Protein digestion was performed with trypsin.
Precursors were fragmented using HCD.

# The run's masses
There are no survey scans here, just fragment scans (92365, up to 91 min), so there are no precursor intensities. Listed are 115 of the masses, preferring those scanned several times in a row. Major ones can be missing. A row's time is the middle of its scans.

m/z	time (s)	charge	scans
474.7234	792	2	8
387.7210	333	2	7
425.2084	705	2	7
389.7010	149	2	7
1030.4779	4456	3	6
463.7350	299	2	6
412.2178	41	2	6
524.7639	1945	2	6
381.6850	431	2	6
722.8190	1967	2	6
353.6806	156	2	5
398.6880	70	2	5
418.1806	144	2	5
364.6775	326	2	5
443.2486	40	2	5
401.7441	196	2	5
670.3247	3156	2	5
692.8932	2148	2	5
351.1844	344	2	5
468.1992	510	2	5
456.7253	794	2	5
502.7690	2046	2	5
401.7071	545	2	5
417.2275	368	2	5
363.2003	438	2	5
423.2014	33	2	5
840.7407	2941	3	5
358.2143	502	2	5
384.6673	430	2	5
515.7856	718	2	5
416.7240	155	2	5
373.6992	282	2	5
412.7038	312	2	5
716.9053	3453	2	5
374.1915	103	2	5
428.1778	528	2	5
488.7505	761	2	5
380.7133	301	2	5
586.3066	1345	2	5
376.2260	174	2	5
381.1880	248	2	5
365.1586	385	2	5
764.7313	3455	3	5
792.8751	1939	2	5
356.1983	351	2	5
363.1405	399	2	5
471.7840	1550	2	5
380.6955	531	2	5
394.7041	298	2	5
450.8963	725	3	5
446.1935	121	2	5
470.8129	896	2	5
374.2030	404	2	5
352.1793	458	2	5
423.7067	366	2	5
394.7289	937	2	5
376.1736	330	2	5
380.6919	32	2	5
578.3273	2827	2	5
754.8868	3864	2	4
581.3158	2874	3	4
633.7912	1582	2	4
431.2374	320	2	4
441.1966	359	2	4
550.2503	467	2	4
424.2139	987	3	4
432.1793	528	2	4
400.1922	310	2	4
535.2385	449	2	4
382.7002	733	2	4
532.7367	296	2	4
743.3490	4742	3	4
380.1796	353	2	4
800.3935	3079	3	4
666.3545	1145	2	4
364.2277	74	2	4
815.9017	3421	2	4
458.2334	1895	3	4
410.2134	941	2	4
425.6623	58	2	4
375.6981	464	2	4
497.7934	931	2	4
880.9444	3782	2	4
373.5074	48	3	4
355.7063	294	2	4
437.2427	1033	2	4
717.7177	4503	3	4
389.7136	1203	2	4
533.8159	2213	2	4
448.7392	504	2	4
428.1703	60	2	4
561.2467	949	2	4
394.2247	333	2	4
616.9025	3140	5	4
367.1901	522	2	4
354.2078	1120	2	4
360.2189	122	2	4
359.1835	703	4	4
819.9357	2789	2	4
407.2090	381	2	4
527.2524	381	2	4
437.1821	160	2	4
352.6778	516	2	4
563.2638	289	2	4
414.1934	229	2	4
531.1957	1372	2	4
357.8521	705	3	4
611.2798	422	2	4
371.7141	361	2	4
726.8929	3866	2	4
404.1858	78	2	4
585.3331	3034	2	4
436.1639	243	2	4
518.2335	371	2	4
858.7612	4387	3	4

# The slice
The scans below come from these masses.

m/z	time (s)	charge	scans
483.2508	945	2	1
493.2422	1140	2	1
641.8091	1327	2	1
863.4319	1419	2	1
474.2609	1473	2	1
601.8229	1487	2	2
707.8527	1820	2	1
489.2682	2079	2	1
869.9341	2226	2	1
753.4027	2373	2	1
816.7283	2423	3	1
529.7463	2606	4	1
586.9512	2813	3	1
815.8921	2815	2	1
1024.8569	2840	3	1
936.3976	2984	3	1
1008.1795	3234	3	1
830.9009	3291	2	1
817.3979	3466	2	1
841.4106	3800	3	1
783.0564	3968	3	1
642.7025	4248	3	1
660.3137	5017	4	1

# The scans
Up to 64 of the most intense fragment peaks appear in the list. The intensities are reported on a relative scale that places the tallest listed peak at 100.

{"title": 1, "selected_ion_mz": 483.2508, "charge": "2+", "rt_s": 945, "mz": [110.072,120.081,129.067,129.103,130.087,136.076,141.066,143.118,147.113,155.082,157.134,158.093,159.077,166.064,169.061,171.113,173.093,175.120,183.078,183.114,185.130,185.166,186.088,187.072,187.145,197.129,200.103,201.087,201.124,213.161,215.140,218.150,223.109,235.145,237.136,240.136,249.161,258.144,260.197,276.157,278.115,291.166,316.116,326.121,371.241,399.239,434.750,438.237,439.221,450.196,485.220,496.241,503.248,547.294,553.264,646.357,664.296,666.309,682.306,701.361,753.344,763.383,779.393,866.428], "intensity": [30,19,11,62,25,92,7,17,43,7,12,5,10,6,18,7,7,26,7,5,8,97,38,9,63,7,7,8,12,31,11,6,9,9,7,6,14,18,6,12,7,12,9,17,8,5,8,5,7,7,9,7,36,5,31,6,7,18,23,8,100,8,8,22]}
Peak annotations:
  147.113 y_1 +K
  276.157 y_2 +E
  439.221 y_3 +Y
  496.241 y_4 +G
  553.264 y_5 +G
  682.306 y_6 +E
  753.344 y_7 +A
  866.428 y_8 +L
  213.161 b_2 +VL
  129.103 y_1-H2O
  130.087 y_1-NH3
  258.144 y_2-H2O
  664.296 y_6-H2O
  185.166 a_2
  157.134 int. LA-CO
  159.077 int. EG-CO
  169.061 int. EG-H2O
  173.093 int. AE-CO
  183.078 int. AE-H2O
  185.130 int. LA
  187.072 int. EG
  201.087 int. AE
  278.115 int. GGY
  136.076 immonium Y
Putative peptide: VLAEGGYEK
Estimated confidence: firm

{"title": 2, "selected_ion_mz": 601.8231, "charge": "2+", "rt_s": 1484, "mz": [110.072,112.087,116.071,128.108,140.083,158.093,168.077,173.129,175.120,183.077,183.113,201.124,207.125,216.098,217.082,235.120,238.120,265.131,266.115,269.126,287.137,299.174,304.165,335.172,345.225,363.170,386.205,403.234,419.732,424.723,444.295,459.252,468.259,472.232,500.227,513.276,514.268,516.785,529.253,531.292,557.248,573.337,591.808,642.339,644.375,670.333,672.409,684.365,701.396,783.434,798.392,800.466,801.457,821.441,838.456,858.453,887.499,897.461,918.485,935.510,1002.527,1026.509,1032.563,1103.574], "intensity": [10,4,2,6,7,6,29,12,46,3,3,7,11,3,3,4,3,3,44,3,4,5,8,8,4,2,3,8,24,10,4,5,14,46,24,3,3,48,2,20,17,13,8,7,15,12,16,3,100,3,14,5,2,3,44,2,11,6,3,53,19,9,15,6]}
Peak annotations:
  175.120 y_1 +R
  345.225 y_3 +AV
  444.295 y_4 +V
  573.337 y_5 +E
  672.409 y_6 +V
  800.466 y_7 +Q
  887.499 y_8 +S
  1002.527 y_9 +D
  1103.574 y_10 +T
  201.124 b_2 +VT
  158.093 y_1-NH3
  783.434 y_7-NH3
  183.113 b_2-H2O
  173.129 a_2
  112.087 immonium R-NH3
Putative peptide: VTDSQVEVAVR
Estimated confidence: firm

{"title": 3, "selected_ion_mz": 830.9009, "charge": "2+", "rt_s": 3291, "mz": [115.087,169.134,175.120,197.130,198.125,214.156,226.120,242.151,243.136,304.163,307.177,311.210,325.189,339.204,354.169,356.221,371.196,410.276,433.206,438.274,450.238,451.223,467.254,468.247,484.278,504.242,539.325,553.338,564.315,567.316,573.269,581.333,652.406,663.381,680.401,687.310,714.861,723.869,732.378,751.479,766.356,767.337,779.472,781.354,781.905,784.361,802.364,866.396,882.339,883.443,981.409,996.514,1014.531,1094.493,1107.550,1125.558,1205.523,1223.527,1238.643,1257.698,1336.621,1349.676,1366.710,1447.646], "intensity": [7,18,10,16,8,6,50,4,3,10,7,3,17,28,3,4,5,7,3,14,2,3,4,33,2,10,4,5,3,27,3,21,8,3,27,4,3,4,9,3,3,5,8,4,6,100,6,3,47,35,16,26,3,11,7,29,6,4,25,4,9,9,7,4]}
Peak annotations: no assignments
Putative peptide: unassigned

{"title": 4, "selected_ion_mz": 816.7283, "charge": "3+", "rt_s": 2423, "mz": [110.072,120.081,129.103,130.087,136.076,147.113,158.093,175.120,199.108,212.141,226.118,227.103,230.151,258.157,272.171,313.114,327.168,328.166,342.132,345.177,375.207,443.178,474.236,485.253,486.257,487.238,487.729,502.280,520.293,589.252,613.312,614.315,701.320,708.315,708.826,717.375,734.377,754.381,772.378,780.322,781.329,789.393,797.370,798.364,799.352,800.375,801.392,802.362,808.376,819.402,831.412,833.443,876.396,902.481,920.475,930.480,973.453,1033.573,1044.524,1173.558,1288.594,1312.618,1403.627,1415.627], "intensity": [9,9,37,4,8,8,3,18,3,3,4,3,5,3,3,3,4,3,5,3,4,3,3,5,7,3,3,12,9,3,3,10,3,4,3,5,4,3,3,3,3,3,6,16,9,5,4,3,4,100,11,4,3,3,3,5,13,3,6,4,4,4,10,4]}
Peak annotations:
  175.120 y_1 +R
  876.396 y_7
  973.453 y_8 +P
  487.238 y_8²⁺
  1415.627 y_12
  708.315 y_12²⁺
  808.376 y_14²⁺ +SI
  734.377 b_6
  833.443 b_7 +V
  920.475 b_8 +S
  1033.573 b_9 +I
  158.093 y_1-NH3
  342.132 int. PED
  443.178 int. PEDT
  110.072 immonium H
  120.081 immonium F
  136.076 immonium Y
Putative peptide: KAEEYLVSIPEDTPSSEFNHR
Estimated confidence: good

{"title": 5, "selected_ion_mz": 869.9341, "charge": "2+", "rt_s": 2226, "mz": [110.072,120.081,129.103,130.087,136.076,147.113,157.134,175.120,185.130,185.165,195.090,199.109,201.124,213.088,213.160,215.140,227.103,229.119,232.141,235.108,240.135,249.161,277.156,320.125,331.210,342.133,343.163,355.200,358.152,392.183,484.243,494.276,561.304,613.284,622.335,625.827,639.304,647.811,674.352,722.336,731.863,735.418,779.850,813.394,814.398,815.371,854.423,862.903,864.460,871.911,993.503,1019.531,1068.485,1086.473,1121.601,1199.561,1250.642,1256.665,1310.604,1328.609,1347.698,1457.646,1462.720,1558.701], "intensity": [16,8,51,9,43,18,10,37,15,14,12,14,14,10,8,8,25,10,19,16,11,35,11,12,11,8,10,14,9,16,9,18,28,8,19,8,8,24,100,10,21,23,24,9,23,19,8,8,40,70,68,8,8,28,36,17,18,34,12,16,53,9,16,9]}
Peak annotations:
  175.120 y_1 +R
  232.141 y_2 +G
  331.210 y_3 +V
  494.276 y_4 +Y
  622.335 y_5 +Q
  735.418 y_6 +L
  864.460 y_7 +E
  993.503 y_8 +E
  1121.601 y_9 +K
  561.304 y_9²⁺
  1250.642 y_10 +E
  625.827 y_10²⁺
  1347.698 y_11 +P
  674.352 y_11²⁺
  1462.720 y_12 +D
  731.863 y_12²⁺
  813.394 y_13²⁺ +Y
  277.156 b_2 +LY
  392.183 b_3 +D
  249.161 a_2
  199.109 int. PE-CO
  213.088 int. DP
  227.103 int. PE
  342.133 int. DPE
  355.200 int. PEK
  484.243 int. PEKE
  613.284 int. PEKEE
  136.076 immonium Y
Putative peptide: LYDPEKEELQYVGR
Estimated confidence: firm

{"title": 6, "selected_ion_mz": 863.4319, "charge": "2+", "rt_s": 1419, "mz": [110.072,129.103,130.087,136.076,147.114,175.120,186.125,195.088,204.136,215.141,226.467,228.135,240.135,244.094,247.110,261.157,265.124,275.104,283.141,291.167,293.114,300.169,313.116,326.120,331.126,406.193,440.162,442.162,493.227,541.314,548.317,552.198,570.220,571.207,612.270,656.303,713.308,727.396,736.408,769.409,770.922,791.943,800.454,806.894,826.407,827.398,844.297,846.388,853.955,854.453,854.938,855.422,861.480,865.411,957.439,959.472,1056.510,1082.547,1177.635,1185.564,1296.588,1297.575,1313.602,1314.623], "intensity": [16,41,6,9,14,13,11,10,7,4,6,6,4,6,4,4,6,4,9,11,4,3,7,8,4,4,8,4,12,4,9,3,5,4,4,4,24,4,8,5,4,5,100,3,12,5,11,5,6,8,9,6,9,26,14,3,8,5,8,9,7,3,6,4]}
Peak annotations:
  147.114 y_1 +K
  204.136 y_2 +G
  291.167 y_3 +S
  406.193 y_4 +D
  493.227 y_5 +S
  656.303 y_6 +Y
  713.308 y_7 +G
  826.407 y_8 +I
  957.439 y_9 +M
  1056.510 y_10 +V
  1185.564 y_11 +E
  1313.602 y_12 +Q
  806.894 y_15²⁺ +NGK
  228.135 b_2 +IN
  541.314 b_5 +GKQ
  129.103 y_1-H2O
  130.087 y_1-NH3
  186.125 y_2-H2O
  1296.588 y_12-NH3
  300.169 int. NGK
  136.076 immonium Y
Putative peptide: INGKQEVMIGYSDSGK
Estimated confidence: good

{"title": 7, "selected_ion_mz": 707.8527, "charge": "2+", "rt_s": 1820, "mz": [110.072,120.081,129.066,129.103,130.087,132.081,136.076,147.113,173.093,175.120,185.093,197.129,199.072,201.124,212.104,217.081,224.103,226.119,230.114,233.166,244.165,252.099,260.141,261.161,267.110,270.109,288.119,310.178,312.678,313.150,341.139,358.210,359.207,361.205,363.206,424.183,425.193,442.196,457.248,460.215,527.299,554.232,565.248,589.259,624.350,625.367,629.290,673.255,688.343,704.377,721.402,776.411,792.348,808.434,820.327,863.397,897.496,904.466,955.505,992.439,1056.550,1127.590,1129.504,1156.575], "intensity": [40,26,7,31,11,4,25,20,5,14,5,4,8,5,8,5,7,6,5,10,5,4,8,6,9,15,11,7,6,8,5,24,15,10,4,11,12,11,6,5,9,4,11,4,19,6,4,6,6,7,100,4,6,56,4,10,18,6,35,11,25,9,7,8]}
Peak annotations:
  175.120 y_1 +R
  359.207 y_3 +PS
  527.299 y_5 +PA
  624.350 y_6 +P
  721.402 y_7 +P
  361.205 y_7²⁺
  808.434 y_8 +S
  955.505 y_9 +F
  1056.550 y_10 +T
  1127.590 y_11 +A
  217.081 b_2 +ES
  288.119 b_3 +A
  704.377 y_7-NH3
  199.072 b_2-H2O
  270.109 b_3-H2O
  442.196 b_5-H2O
  589.259 b_6-H2O
  173.093 int. AT
  185.093 int. SP
  212.104 int. SAA-H2O
  230.114 int. SAA
  363.206 int. PPPA
  120.081 immonium F
Putative peptide: ESAATFSPPPAPSR
Estimated confidence: firm

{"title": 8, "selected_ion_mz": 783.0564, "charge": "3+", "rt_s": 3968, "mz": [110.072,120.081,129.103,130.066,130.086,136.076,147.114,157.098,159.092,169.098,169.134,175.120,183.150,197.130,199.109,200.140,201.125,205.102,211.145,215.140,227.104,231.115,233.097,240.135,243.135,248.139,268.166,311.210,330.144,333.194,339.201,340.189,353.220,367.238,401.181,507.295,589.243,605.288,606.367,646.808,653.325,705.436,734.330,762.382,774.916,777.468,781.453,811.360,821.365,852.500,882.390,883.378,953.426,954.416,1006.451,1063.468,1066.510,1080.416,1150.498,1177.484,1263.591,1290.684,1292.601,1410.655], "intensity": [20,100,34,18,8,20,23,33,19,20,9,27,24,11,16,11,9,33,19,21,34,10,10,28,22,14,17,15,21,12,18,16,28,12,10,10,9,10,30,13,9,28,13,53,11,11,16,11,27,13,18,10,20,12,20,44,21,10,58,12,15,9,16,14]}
Peak annotations:
  175.120 y_1 +R
  605.288 y_5
  734.330 y_6 +E
  821.365 y_7 +S
  1006.451 y_9 +GQ
  1063.468 y_10 +G
  1150.498 y_11 +S
  1263.591 y_12 +L
  1410.655 y_13 +F
  233.097 b_2 +TM
  330.144 b_3 +P
  401.181 b_4 +A
  205.102 a_2
  240.135 int. PAA
  268.166 int. AVP
  339.201 int. PAAV
  367.238 int. VPAV
  507.295 int. PAAVPA
  120.081 immonium F
Putative peptide: TMPAAVPAVVFLSGGQSEEEATR
Estimated confidence: firm

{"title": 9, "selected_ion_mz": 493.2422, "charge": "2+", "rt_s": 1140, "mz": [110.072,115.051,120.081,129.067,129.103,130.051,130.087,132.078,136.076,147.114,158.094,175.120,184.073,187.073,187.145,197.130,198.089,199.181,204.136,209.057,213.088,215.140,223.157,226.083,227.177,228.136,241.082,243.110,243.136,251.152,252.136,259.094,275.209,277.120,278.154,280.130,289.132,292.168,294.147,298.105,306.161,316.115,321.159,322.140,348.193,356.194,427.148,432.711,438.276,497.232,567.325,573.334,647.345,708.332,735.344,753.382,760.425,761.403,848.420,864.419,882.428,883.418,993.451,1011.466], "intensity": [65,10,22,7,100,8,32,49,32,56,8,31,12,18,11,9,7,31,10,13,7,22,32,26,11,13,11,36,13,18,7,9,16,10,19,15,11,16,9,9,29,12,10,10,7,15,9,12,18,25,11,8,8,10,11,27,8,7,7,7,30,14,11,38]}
Peak annotations:
  147.114 y_1 +K
  278.154 y_2 +M
  735.344 y_6
  848.420 y_7 +I
  251.152 b_2 +HI
  708.332 b_6
  129.103 y_1-H2O
  130.087 y_1-NH3
  223.157 a_2
  110.072 immonium H
Putative peptide: HINLDDMK
Estimated confidence: good

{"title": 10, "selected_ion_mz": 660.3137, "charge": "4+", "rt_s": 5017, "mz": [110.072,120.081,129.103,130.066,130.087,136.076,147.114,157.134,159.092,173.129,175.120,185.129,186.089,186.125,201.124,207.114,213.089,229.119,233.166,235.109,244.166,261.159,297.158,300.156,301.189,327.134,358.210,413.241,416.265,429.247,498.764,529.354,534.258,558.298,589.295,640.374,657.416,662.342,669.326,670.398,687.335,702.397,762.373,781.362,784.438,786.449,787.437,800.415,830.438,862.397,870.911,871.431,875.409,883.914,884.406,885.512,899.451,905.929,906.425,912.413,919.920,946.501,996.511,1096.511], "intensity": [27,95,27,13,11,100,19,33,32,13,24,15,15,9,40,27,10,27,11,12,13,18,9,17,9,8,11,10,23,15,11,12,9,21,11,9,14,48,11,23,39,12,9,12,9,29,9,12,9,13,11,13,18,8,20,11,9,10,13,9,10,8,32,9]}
Peak annotations:
  147.114 y_1 +K
  244.166 y_2 +P
  301.189 y_3 +G
  358.210 y_4 +G
  429.247 y_5 +A
  558.298 y_6 +E
  687.335 y_7 +E
  800.415 y_8 +I
  235.109 b_2 +YA
  129.103 y_1-H2O
  130.087 y_1-NH3
  669.326 y_7-H2O
  207.114 a_2
  186.089 int. AGG
  120.081 immonium F
  136.076 immonium Y
Putative peptide: YANVTYADLFQLASATAIEEAGGPK plus a calcium ion in place of two protons (+37.947 Da), site not determined
Estimated confidence: tentative

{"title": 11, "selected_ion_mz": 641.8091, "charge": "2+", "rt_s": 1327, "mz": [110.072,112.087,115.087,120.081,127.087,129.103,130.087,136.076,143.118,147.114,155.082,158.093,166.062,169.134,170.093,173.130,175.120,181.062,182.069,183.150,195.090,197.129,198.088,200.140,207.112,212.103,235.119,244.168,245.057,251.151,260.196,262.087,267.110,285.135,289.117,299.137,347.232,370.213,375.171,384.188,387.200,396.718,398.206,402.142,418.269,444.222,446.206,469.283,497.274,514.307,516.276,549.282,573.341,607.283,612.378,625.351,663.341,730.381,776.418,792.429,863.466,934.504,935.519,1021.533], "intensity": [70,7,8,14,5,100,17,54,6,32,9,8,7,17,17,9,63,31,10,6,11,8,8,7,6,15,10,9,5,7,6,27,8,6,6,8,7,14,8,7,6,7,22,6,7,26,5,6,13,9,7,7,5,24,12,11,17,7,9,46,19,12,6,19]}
Peak annotations:
  147.114 y_1 +K
  260.196 y_2 +L
  347.232 y_3 +S
  418.269 y_4 +A
  792.429 y_7 +PNY
  396.718 y_7²⁺
  863.466 y_8 +A
  934.504 y_9 +A
  1021.533 y_10 +S
  262.087 b_2 +NM(ox)
  129.103 y_1-H2O
  130.087 y_1-NH3
  198.088 b_2-CH4SO
  245.057 b_2-NH3
  402.142 b_4-H2O
  375.171 int. PNY
  446.206 int. APNY
  136.076 immonium Y
Putative peptide: NM(ox)SAAPNYASLK
Estimated confidence: firm

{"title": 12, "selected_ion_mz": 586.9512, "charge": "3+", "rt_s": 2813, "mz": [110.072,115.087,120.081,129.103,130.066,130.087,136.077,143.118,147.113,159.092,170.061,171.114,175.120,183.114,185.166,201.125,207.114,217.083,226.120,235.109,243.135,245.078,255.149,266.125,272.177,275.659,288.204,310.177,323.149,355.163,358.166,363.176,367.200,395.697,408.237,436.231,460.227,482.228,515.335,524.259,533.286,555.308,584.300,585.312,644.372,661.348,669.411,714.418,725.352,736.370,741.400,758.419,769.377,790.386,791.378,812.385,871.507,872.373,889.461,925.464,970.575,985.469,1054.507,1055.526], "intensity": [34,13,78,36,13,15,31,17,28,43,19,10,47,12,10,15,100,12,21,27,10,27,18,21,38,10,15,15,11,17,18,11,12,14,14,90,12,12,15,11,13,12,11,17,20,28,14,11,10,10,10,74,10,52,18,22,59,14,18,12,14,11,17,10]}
Peak annotations:
  175.120 y_1 +R
  460.227 y_4 +GNN
  725.352 y_6 +HQ
  363.176 y_6²⁺
  812.385 y_7 +S
  925.464 y_8 +L
  1054.507 y_9 +E
  584.300 y_10²⁺ +L
  235.109 b_2 +SF
  207.114 a_2
  358.166 int. DEL
  110.072 immonium H
  120.081 immonium F
Putative peptide: SFDELLELSHQGNNR
Estimated confidence: firm
Likely also present: HQGLPQEVLNENLLR (3+, m/z 587.32): b_2 266.125, y_2 288.204, b_3 323.149, b_4 436.231, y_4 515.335, b_5 533.286, y_5 644.372, b_6 661.348, y_6 758.419, b_7 790.386, y_7 871.507, b_8 889.461, y_8 970.575

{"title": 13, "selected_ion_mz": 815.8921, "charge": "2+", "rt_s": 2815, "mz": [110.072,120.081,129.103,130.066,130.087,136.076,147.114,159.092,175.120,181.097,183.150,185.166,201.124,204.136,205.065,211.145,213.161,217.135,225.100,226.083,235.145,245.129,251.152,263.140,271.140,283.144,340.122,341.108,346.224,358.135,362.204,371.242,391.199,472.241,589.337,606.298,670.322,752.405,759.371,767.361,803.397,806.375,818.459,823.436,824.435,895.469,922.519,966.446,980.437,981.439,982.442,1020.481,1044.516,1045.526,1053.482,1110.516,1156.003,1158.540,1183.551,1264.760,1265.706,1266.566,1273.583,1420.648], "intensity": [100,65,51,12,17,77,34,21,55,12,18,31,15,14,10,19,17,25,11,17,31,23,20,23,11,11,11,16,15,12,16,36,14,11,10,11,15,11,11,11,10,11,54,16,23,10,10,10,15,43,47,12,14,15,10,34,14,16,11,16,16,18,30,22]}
Peak annotations:
  175.120 y_1 +R
  371.242 y_3 +PV
  803.397 y_7
  966.446 y_8 +Y
  1053.482 y_9 +S
  1110.516 y_10 +G
  1273.583 y_11 +Y
  1420.648 y_12 +F
  211.145 b_2 +IP
  183.150 a_2
  120.081 immonium F
  136.076 immonium Y
Putative peptide: IPFYGSYTESDPVR
Estimated confidence: firm

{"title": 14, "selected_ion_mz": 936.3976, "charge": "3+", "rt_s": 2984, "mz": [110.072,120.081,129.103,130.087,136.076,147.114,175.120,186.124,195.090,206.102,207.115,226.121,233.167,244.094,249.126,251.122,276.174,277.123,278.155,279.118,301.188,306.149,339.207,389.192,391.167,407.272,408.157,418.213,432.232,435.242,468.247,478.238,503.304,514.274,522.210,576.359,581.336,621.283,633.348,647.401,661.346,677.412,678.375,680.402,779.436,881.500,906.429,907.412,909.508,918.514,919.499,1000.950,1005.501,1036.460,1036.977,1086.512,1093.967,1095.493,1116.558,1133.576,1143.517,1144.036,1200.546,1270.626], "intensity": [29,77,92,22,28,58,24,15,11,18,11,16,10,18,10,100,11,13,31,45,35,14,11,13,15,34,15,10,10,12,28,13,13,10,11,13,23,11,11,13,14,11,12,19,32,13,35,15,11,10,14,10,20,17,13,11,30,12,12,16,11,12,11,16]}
Peak annotations:
  147.114 y_1 +K
  278.155 y_2 +M
  478.238 y_4 +AE
  906.429 y_8
  1005.501 y_9 +V
  1133.576 y_10 +Q
  1270.626 y_11 +H
  1000.950 y_17²⁺
  1036.460 y_18²⁺ +A
  1093.967 y_19²⁺ +D
  1143.517 y_20²⁺ +V
  1200.546 y_21²⁺ +N
  279.118 b_2 +MF
  408.157 b_3 +E
  522.210 b_4 +N
  621.283 b_5 +V
  129.103 y_1-H2O
  130.087 y_1-NH3
  389.192 y_3-H2O
  251.122 a_2
  244.094 int. EN
  249.126 int. FE-CO
  277.123 int. FE
  391.167 int. FEN
  110.072 immonium H
  120.081 immonium F
Putative peptide: MFENVDANDDEEQHQVGEELAEMK
Estimated confidence: good

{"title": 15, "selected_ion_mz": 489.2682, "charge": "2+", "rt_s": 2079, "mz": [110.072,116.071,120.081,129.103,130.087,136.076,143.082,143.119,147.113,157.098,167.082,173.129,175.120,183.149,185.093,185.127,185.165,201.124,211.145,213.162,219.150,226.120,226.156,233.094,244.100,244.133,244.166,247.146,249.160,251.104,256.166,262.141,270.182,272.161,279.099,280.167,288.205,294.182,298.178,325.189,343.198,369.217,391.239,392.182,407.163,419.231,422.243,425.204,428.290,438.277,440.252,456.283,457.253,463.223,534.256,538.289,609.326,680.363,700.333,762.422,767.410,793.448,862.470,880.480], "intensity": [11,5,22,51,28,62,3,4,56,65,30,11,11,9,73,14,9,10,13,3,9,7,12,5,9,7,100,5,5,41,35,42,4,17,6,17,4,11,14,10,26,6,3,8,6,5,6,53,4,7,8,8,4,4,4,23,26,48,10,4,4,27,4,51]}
Peak annotations:
  147.113 y_1 +K
  262.141 y_2 +D
  425.204 y_3 +Y
  538.289 y_4 +L
  609.326 y_5 +A
  680.363 y_6 +A
  793.448 y_7 +I
  880.480 y_8 +S
  185.093 b_2 +PS
  298.178 b_3 +I
  369.217 b_4 +A
  440.252 b_5 +A
  129.103 y_1-H2O
  130.087 y_1-NH3
  244.133 y_2-H2O
  862.470 y_8-H2O
  167.082 b_2-H2O
  280.167 b_3-H2O
  422.243 b_5-H2O
  157.098 a_2
  270.182 a_3
  143.082 int. AA
  173.129 int. SI-CO
  185.127 int. IA
  201.124 int. SI
  251.104 int. YD-CO
  256.166 int. IAA
  272.161 int. SIA
  279.099 int. YD
  343.198 int. SIAA
  392.182 int. LYD
  419.231 int. AALY
  463.223 int. ALYD
  136.076 immonium Y
Putative peptide: PSIAALYDK
Estimated confidence: firm

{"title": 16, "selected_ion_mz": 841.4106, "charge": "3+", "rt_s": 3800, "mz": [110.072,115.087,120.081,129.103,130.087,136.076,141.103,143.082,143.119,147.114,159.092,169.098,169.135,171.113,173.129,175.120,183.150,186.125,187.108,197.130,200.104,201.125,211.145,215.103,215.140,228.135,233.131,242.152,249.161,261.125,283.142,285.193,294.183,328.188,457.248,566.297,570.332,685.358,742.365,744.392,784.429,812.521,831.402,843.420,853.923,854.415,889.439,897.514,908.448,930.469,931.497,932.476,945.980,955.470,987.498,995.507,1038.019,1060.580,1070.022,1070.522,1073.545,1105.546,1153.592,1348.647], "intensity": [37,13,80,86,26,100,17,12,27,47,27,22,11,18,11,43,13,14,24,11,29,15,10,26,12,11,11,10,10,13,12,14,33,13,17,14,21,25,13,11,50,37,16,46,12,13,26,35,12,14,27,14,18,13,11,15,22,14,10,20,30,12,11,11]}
Peak annotations:
  175.120 y_1 +R
  566.297 y_4 +EYV
  908.448 y_7 +NID
  1348.647 y_11
  853.923 y_14²⁺ +AMR
  889.439 y_15²⁺ +A
  945.980 y_16²⁺ +I
  1070.022 y_18²⁺ +TM(ox)
  1105.546 y_19²⁺ +A
  143.082 b_2 +AA
  200.104 b_3 +G
  1038.019 y_18-CH4SO²⁺
  1073.545 y_19-CH4SO²⁺
  115.087 a_2
  242.152 int. AGL
  136.076 immonium Y
  1070.522 y_18²⁺ M+1
Putative peptide: AAGLATM(ox)IAAMRPDIDNIDEYVR
Estimated confidence: good
Likely also present: VDGNGKPYVTDNSNYIVDLYFK (3+, m/z 841.08): y_1 147.114, b_2 215.103, y_2 294.183, y_3 457.248, y_4 570.332, y_5 685.358, y_6 784.429, b_8 831.402, y_7 897.514, b_9 930.469, y_8 1060.580

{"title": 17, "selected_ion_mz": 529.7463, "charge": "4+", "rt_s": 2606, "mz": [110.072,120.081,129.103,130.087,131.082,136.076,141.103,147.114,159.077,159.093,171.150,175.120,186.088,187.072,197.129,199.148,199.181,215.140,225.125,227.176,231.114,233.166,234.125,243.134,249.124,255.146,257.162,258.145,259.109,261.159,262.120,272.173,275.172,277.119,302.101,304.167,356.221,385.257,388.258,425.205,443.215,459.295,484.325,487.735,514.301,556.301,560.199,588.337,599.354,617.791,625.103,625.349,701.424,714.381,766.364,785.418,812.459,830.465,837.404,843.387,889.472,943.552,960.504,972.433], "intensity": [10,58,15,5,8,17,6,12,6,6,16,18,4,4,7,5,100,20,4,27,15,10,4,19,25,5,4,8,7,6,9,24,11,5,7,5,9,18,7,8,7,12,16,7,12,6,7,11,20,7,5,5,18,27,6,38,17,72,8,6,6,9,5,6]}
Peak annotations:
  175.120 y_1 +R
  766.364 y_5
  837.404 y_6 +A
  487.735 y_7²⁺ +H
  617.791 y_9²⁺ +PY
  262.120 b_2 +FN
  234.125 a_2
  110.072 immonium H
  120.081 immonium F
  136.076 immonium Y
Putative peptide: FNFLSASDPYHAYYQHR
Estimated confidence: good

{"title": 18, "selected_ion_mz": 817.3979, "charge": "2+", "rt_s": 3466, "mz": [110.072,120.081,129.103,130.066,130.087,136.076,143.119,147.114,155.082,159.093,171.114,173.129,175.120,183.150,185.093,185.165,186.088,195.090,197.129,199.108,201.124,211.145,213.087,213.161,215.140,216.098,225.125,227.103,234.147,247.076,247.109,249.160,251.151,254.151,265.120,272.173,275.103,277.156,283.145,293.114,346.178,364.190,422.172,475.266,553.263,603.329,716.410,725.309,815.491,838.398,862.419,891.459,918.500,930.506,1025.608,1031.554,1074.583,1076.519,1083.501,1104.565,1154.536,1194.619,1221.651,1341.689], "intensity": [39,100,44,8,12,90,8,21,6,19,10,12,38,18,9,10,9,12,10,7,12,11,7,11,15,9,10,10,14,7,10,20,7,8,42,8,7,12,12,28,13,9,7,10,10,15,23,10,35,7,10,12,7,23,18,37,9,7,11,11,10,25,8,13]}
Peak annotations:
  175.120 y_1 +R
  475.266 y_4 +ATQ
  603.329 y_5 +Q
  716.410 y_6 +L
  930.506 y_8 +DV
  1031.554 y_9 +T
  1194.619 y_10 +Y
  1341.689 y_11 +F
  293.114 b_2 +EY
  275.103 b_2-H2O
  422.172 b_3-H2O
  265.120 a_2
  185.165 int. VL-CO
  213.161 int. VL
  120.081 immonium F
  136.076 immonium Y
Putative peptide: EYFYTDVLQATQR
Estimated confidence: firm
Likely also present: LYSIASSAIGDFGDSK (2+, m/z 815.90): y_1 147.114, y_2 234.147, b_2 277.156, b_3 364.190, y_5 553.263, y_8 838.398, y_11 1083.501, y_12 1154.536

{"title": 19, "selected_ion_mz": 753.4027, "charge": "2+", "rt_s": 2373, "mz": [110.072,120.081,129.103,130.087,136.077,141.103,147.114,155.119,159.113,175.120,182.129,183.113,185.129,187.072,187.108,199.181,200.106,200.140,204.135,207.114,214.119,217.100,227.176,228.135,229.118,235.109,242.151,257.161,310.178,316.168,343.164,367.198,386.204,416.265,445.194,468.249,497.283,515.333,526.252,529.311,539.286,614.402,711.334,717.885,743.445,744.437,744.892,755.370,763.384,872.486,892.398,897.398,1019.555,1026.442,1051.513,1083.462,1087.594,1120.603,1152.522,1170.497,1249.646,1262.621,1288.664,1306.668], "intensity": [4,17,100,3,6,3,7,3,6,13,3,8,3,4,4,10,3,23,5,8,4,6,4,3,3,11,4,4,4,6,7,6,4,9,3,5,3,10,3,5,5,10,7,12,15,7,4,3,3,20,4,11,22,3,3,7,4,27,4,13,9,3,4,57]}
Peak annotations:
  175.120 y_1 +R
  416.265 y_4 +GLA
  515.333 y_5 +V
  614.402 y_6 +V
  743.445 y_7 +E
  872.486 y_8 +E
  1019.555 y_9 +F
  1120.603 y_10 +T
  1249.646 y_11 +E
  1306.668 y_12 +G
  717.885 y_13²⁺ +K
  200.140 b_2 +AK
  257.161 b_3 +G
  386.204 b_4 +E
  1288.664 y_12-H2O
  182.129 b_2-H2O
  183.113 b_2-NH3
  744.892 parent-NH3²⁺
  185.129 int. LA
  187.072 int. GE
  229.118 int. EV
  242.151 int. GLA
  120.081 immonium F
Putative peptide: AKGETFEEVVGLAR
Estimated confidence: firm
Likely also present: FSVSGEGEGDATYGK (2+, m/z 752.33): y_1 147.114, y_2 204.135, b_2 235.109, y_3 367.198, y_4 468.249, y_5 539.286, y_7 711.334, y_9 897.398, y_10 1026.442, y_11 1083.462, y_12 1170.497

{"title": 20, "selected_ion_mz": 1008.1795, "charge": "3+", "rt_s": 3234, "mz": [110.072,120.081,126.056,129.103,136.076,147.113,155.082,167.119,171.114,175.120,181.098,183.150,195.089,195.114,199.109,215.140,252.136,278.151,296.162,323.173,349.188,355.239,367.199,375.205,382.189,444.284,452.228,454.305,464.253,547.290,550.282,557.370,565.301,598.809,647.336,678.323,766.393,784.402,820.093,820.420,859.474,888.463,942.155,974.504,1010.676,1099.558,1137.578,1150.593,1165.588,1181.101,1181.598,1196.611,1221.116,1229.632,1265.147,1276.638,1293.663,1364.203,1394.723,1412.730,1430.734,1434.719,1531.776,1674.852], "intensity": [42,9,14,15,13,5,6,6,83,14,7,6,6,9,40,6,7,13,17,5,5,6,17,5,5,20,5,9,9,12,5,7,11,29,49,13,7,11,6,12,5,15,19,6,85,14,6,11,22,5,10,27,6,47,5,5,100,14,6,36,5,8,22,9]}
Peak annotations:
  175.120 y_1 +R
  452.228 y_3 +NY
  678.323 y_5 +PE
  888.463 y_7 +PL
  1099.558 y_9 +PN
  550.282 y_9²⁺
  1196.611 y_10 +P
  598.809 y_10²⁺
  1293.663 y_11 +P
  647.336 y_11²⁺
  1430.734 y_12 +H
  1674.852 y_14 +PF
  1181.101 y_20²⁺
  1229.632 y_21²⁺ +P
  1265.147 y_22²⁺ +A
  1364.203 y_24²⁺ +PT
  1412.730 y_25²⁺ +P
  942.155 y_25³⁺
  974.504 y_26³⁺ +P
  199.109 b_2 +TP
  296.162 b_3 +P
  565.301 b_6 +PTA
  1276.638 y_11-NH3
  1221.116 y_21-NH3²⁺
  181.098 b_2-H2O
  278.151 b_3-H2O
  375.205 b_4-H2O
  547.290 b_6-H2O
  171.114 a_2
  155.082 int. PG
  167.119 int. PP-CO
  195.114 int. PP
  252.136 int. PPG
  323.173 int. APPG
  367.199 int. PPTA
  382.189 int. PFH
  464.253 int. PPPTA
  110.072 immonium H
  120.081 immonium F
  136.076 immonium Y
  1181.598 y_20²⁺ M+1
Putative peptide: TPPPTAPPGQLYQPFHPPPNPLPENYR
Estimated confidence: firm

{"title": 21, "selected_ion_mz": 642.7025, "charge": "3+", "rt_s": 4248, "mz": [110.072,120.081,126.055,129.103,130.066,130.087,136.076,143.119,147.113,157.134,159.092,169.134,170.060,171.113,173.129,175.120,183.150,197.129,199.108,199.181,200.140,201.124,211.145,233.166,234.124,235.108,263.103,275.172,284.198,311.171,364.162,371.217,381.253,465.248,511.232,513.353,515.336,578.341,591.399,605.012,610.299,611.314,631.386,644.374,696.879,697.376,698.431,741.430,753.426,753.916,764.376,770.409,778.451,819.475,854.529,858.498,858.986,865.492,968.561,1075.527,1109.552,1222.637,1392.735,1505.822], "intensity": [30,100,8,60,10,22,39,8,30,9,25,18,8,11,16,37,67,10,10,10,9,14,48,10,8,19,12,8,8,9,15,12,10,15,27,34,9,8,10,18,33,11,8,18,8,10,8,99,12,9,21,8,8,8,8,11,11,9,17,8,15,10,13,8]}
Peak annotations:
  147.113 y_1 +K
  275.172 y_2 +Q
  631.386 y_5 +KVE
  778.451 y_6 +F
  865.492 y_7 +S
  1109.552 y_9 +DE
  1222.637 y_10 +I
  1392.735 y_12 +GL
  696.879 y_12²⁺
  1505.822 y_13 +I
  753.426 y_13²⁺
  858.498 y_15²⁺ +PI
  605.012 y_16³⁺ +P
  211.145 b_2 +IP
  129.103 y_1-H2O
  130.087 y_1-NH3
  183.150 a_2
  284.198 int. IIG
  381.253 int. PIIG
  120.081 immonium F
  697.376 y_12²⁺ M+1
Putative peptide: IPPIIGLIDESFKVEQK
Estimated confidence: firm

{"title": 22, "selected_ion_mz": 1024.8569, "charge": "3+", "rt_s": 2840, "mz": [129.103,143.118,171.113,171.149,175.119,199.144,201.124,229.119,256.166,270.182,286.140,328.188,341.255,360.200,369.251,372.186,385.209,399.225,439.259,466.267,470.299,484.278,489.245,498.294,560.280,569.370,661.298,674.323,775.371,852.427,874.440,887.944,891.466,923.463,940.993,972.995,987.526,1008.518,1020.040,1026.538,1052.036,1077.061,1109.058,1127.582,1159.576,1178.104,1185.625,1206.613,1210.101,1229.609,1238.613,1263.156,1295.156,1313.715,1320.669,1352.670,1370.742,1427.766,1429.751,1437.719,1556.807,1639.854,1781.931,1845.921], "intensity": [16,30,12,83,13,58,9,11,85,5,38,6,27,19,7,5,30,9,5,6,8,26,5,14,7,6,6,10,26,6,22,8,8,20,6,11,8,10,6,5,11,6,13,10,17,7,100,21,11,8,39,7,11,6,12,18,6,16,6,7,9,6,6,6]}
Peak annotations: no assignments
Putative peptide: not identified

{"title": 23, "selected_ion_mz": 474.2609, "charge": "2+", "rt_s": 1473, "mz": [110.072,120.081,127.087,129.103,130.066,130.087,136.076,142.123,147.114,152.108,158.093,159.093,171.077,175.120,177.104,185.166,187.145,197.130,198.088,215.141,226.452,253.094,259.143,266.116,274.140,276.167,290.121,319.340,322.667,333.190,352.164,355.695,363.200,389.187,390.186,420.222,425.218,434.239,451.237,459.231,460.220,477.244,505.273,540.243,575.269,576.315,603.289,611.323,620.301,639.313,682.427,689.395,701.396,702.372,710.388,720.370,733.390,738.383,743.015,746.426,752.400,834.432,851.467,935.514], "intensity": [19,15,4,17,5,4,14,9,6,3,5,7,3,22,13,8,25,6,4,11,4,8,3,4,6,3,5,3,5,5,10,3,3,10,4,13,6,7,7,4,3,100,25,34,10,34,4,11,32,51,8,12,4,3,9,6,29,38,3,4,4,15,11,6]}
Peak annotations:
  175.120 y_1 +R
  333.190 y_3 +TG
  434.239 y_4 +T
  505.273 y_5 +A
  620.301 y_6 +D
  733.390 y_7 +L
  834.432 y_8 +T
  215.141 b_2 +LT
  158.093 y_1-NH3
  197.130 b_2-H2O
  187.145 a_2
  274.140 int. ATT
Putative peptide: LTLDATTGR
Estimated confidence: firm

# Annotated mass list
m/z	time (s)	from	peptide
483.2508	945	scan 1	VLAEGGYEK
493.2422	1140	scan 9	HINLDDMK
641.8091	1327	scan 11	NM(ox)SAAPNYASLK
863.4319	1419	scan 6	INGKQEVMIGYSDSGK
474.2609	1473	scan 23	LTLDATTGR
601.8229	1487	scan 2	VTDSQVEVAVR
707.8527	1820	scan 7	ESAATFSPPPAPSR
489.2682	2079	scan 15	PSIAALYDK
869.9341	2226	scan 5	LYDPEKEELQYVGR
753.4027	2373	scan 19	AKGETFEEVVGLAR
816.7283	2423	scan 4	KAEEYLVSIPEDTPSSEFNHR
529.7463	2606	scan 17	FNFLSASDPYHAYYQHR
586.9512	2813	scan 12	SFDELLELSHQGNNR
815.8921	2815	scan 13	IPFYGSYTESDPVR
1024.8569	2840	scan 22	not assigned
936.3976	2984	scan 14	MFENVDANDDEEQHQVGEELAEMK
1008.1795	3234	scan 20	TPPPTAPPGQLYQPFHPPPNPLPENYR
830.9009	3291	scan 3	not assigned
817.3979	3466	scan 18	EYFYTDVLQATQR
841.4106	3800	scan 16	AAGLATM(ox)IAAMRPDIDNIDEYVR
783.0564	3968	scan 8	TMPAAVPAVVFLSGGQSEEEATR
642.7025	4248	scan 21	IPPIIGLIDESFKVEQK
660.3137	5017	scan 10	YANVTYADLFQLASATAIEEAGGPK with a calcium ion in place of two protons (+37.947 Da) (unlocalised) (only a guess)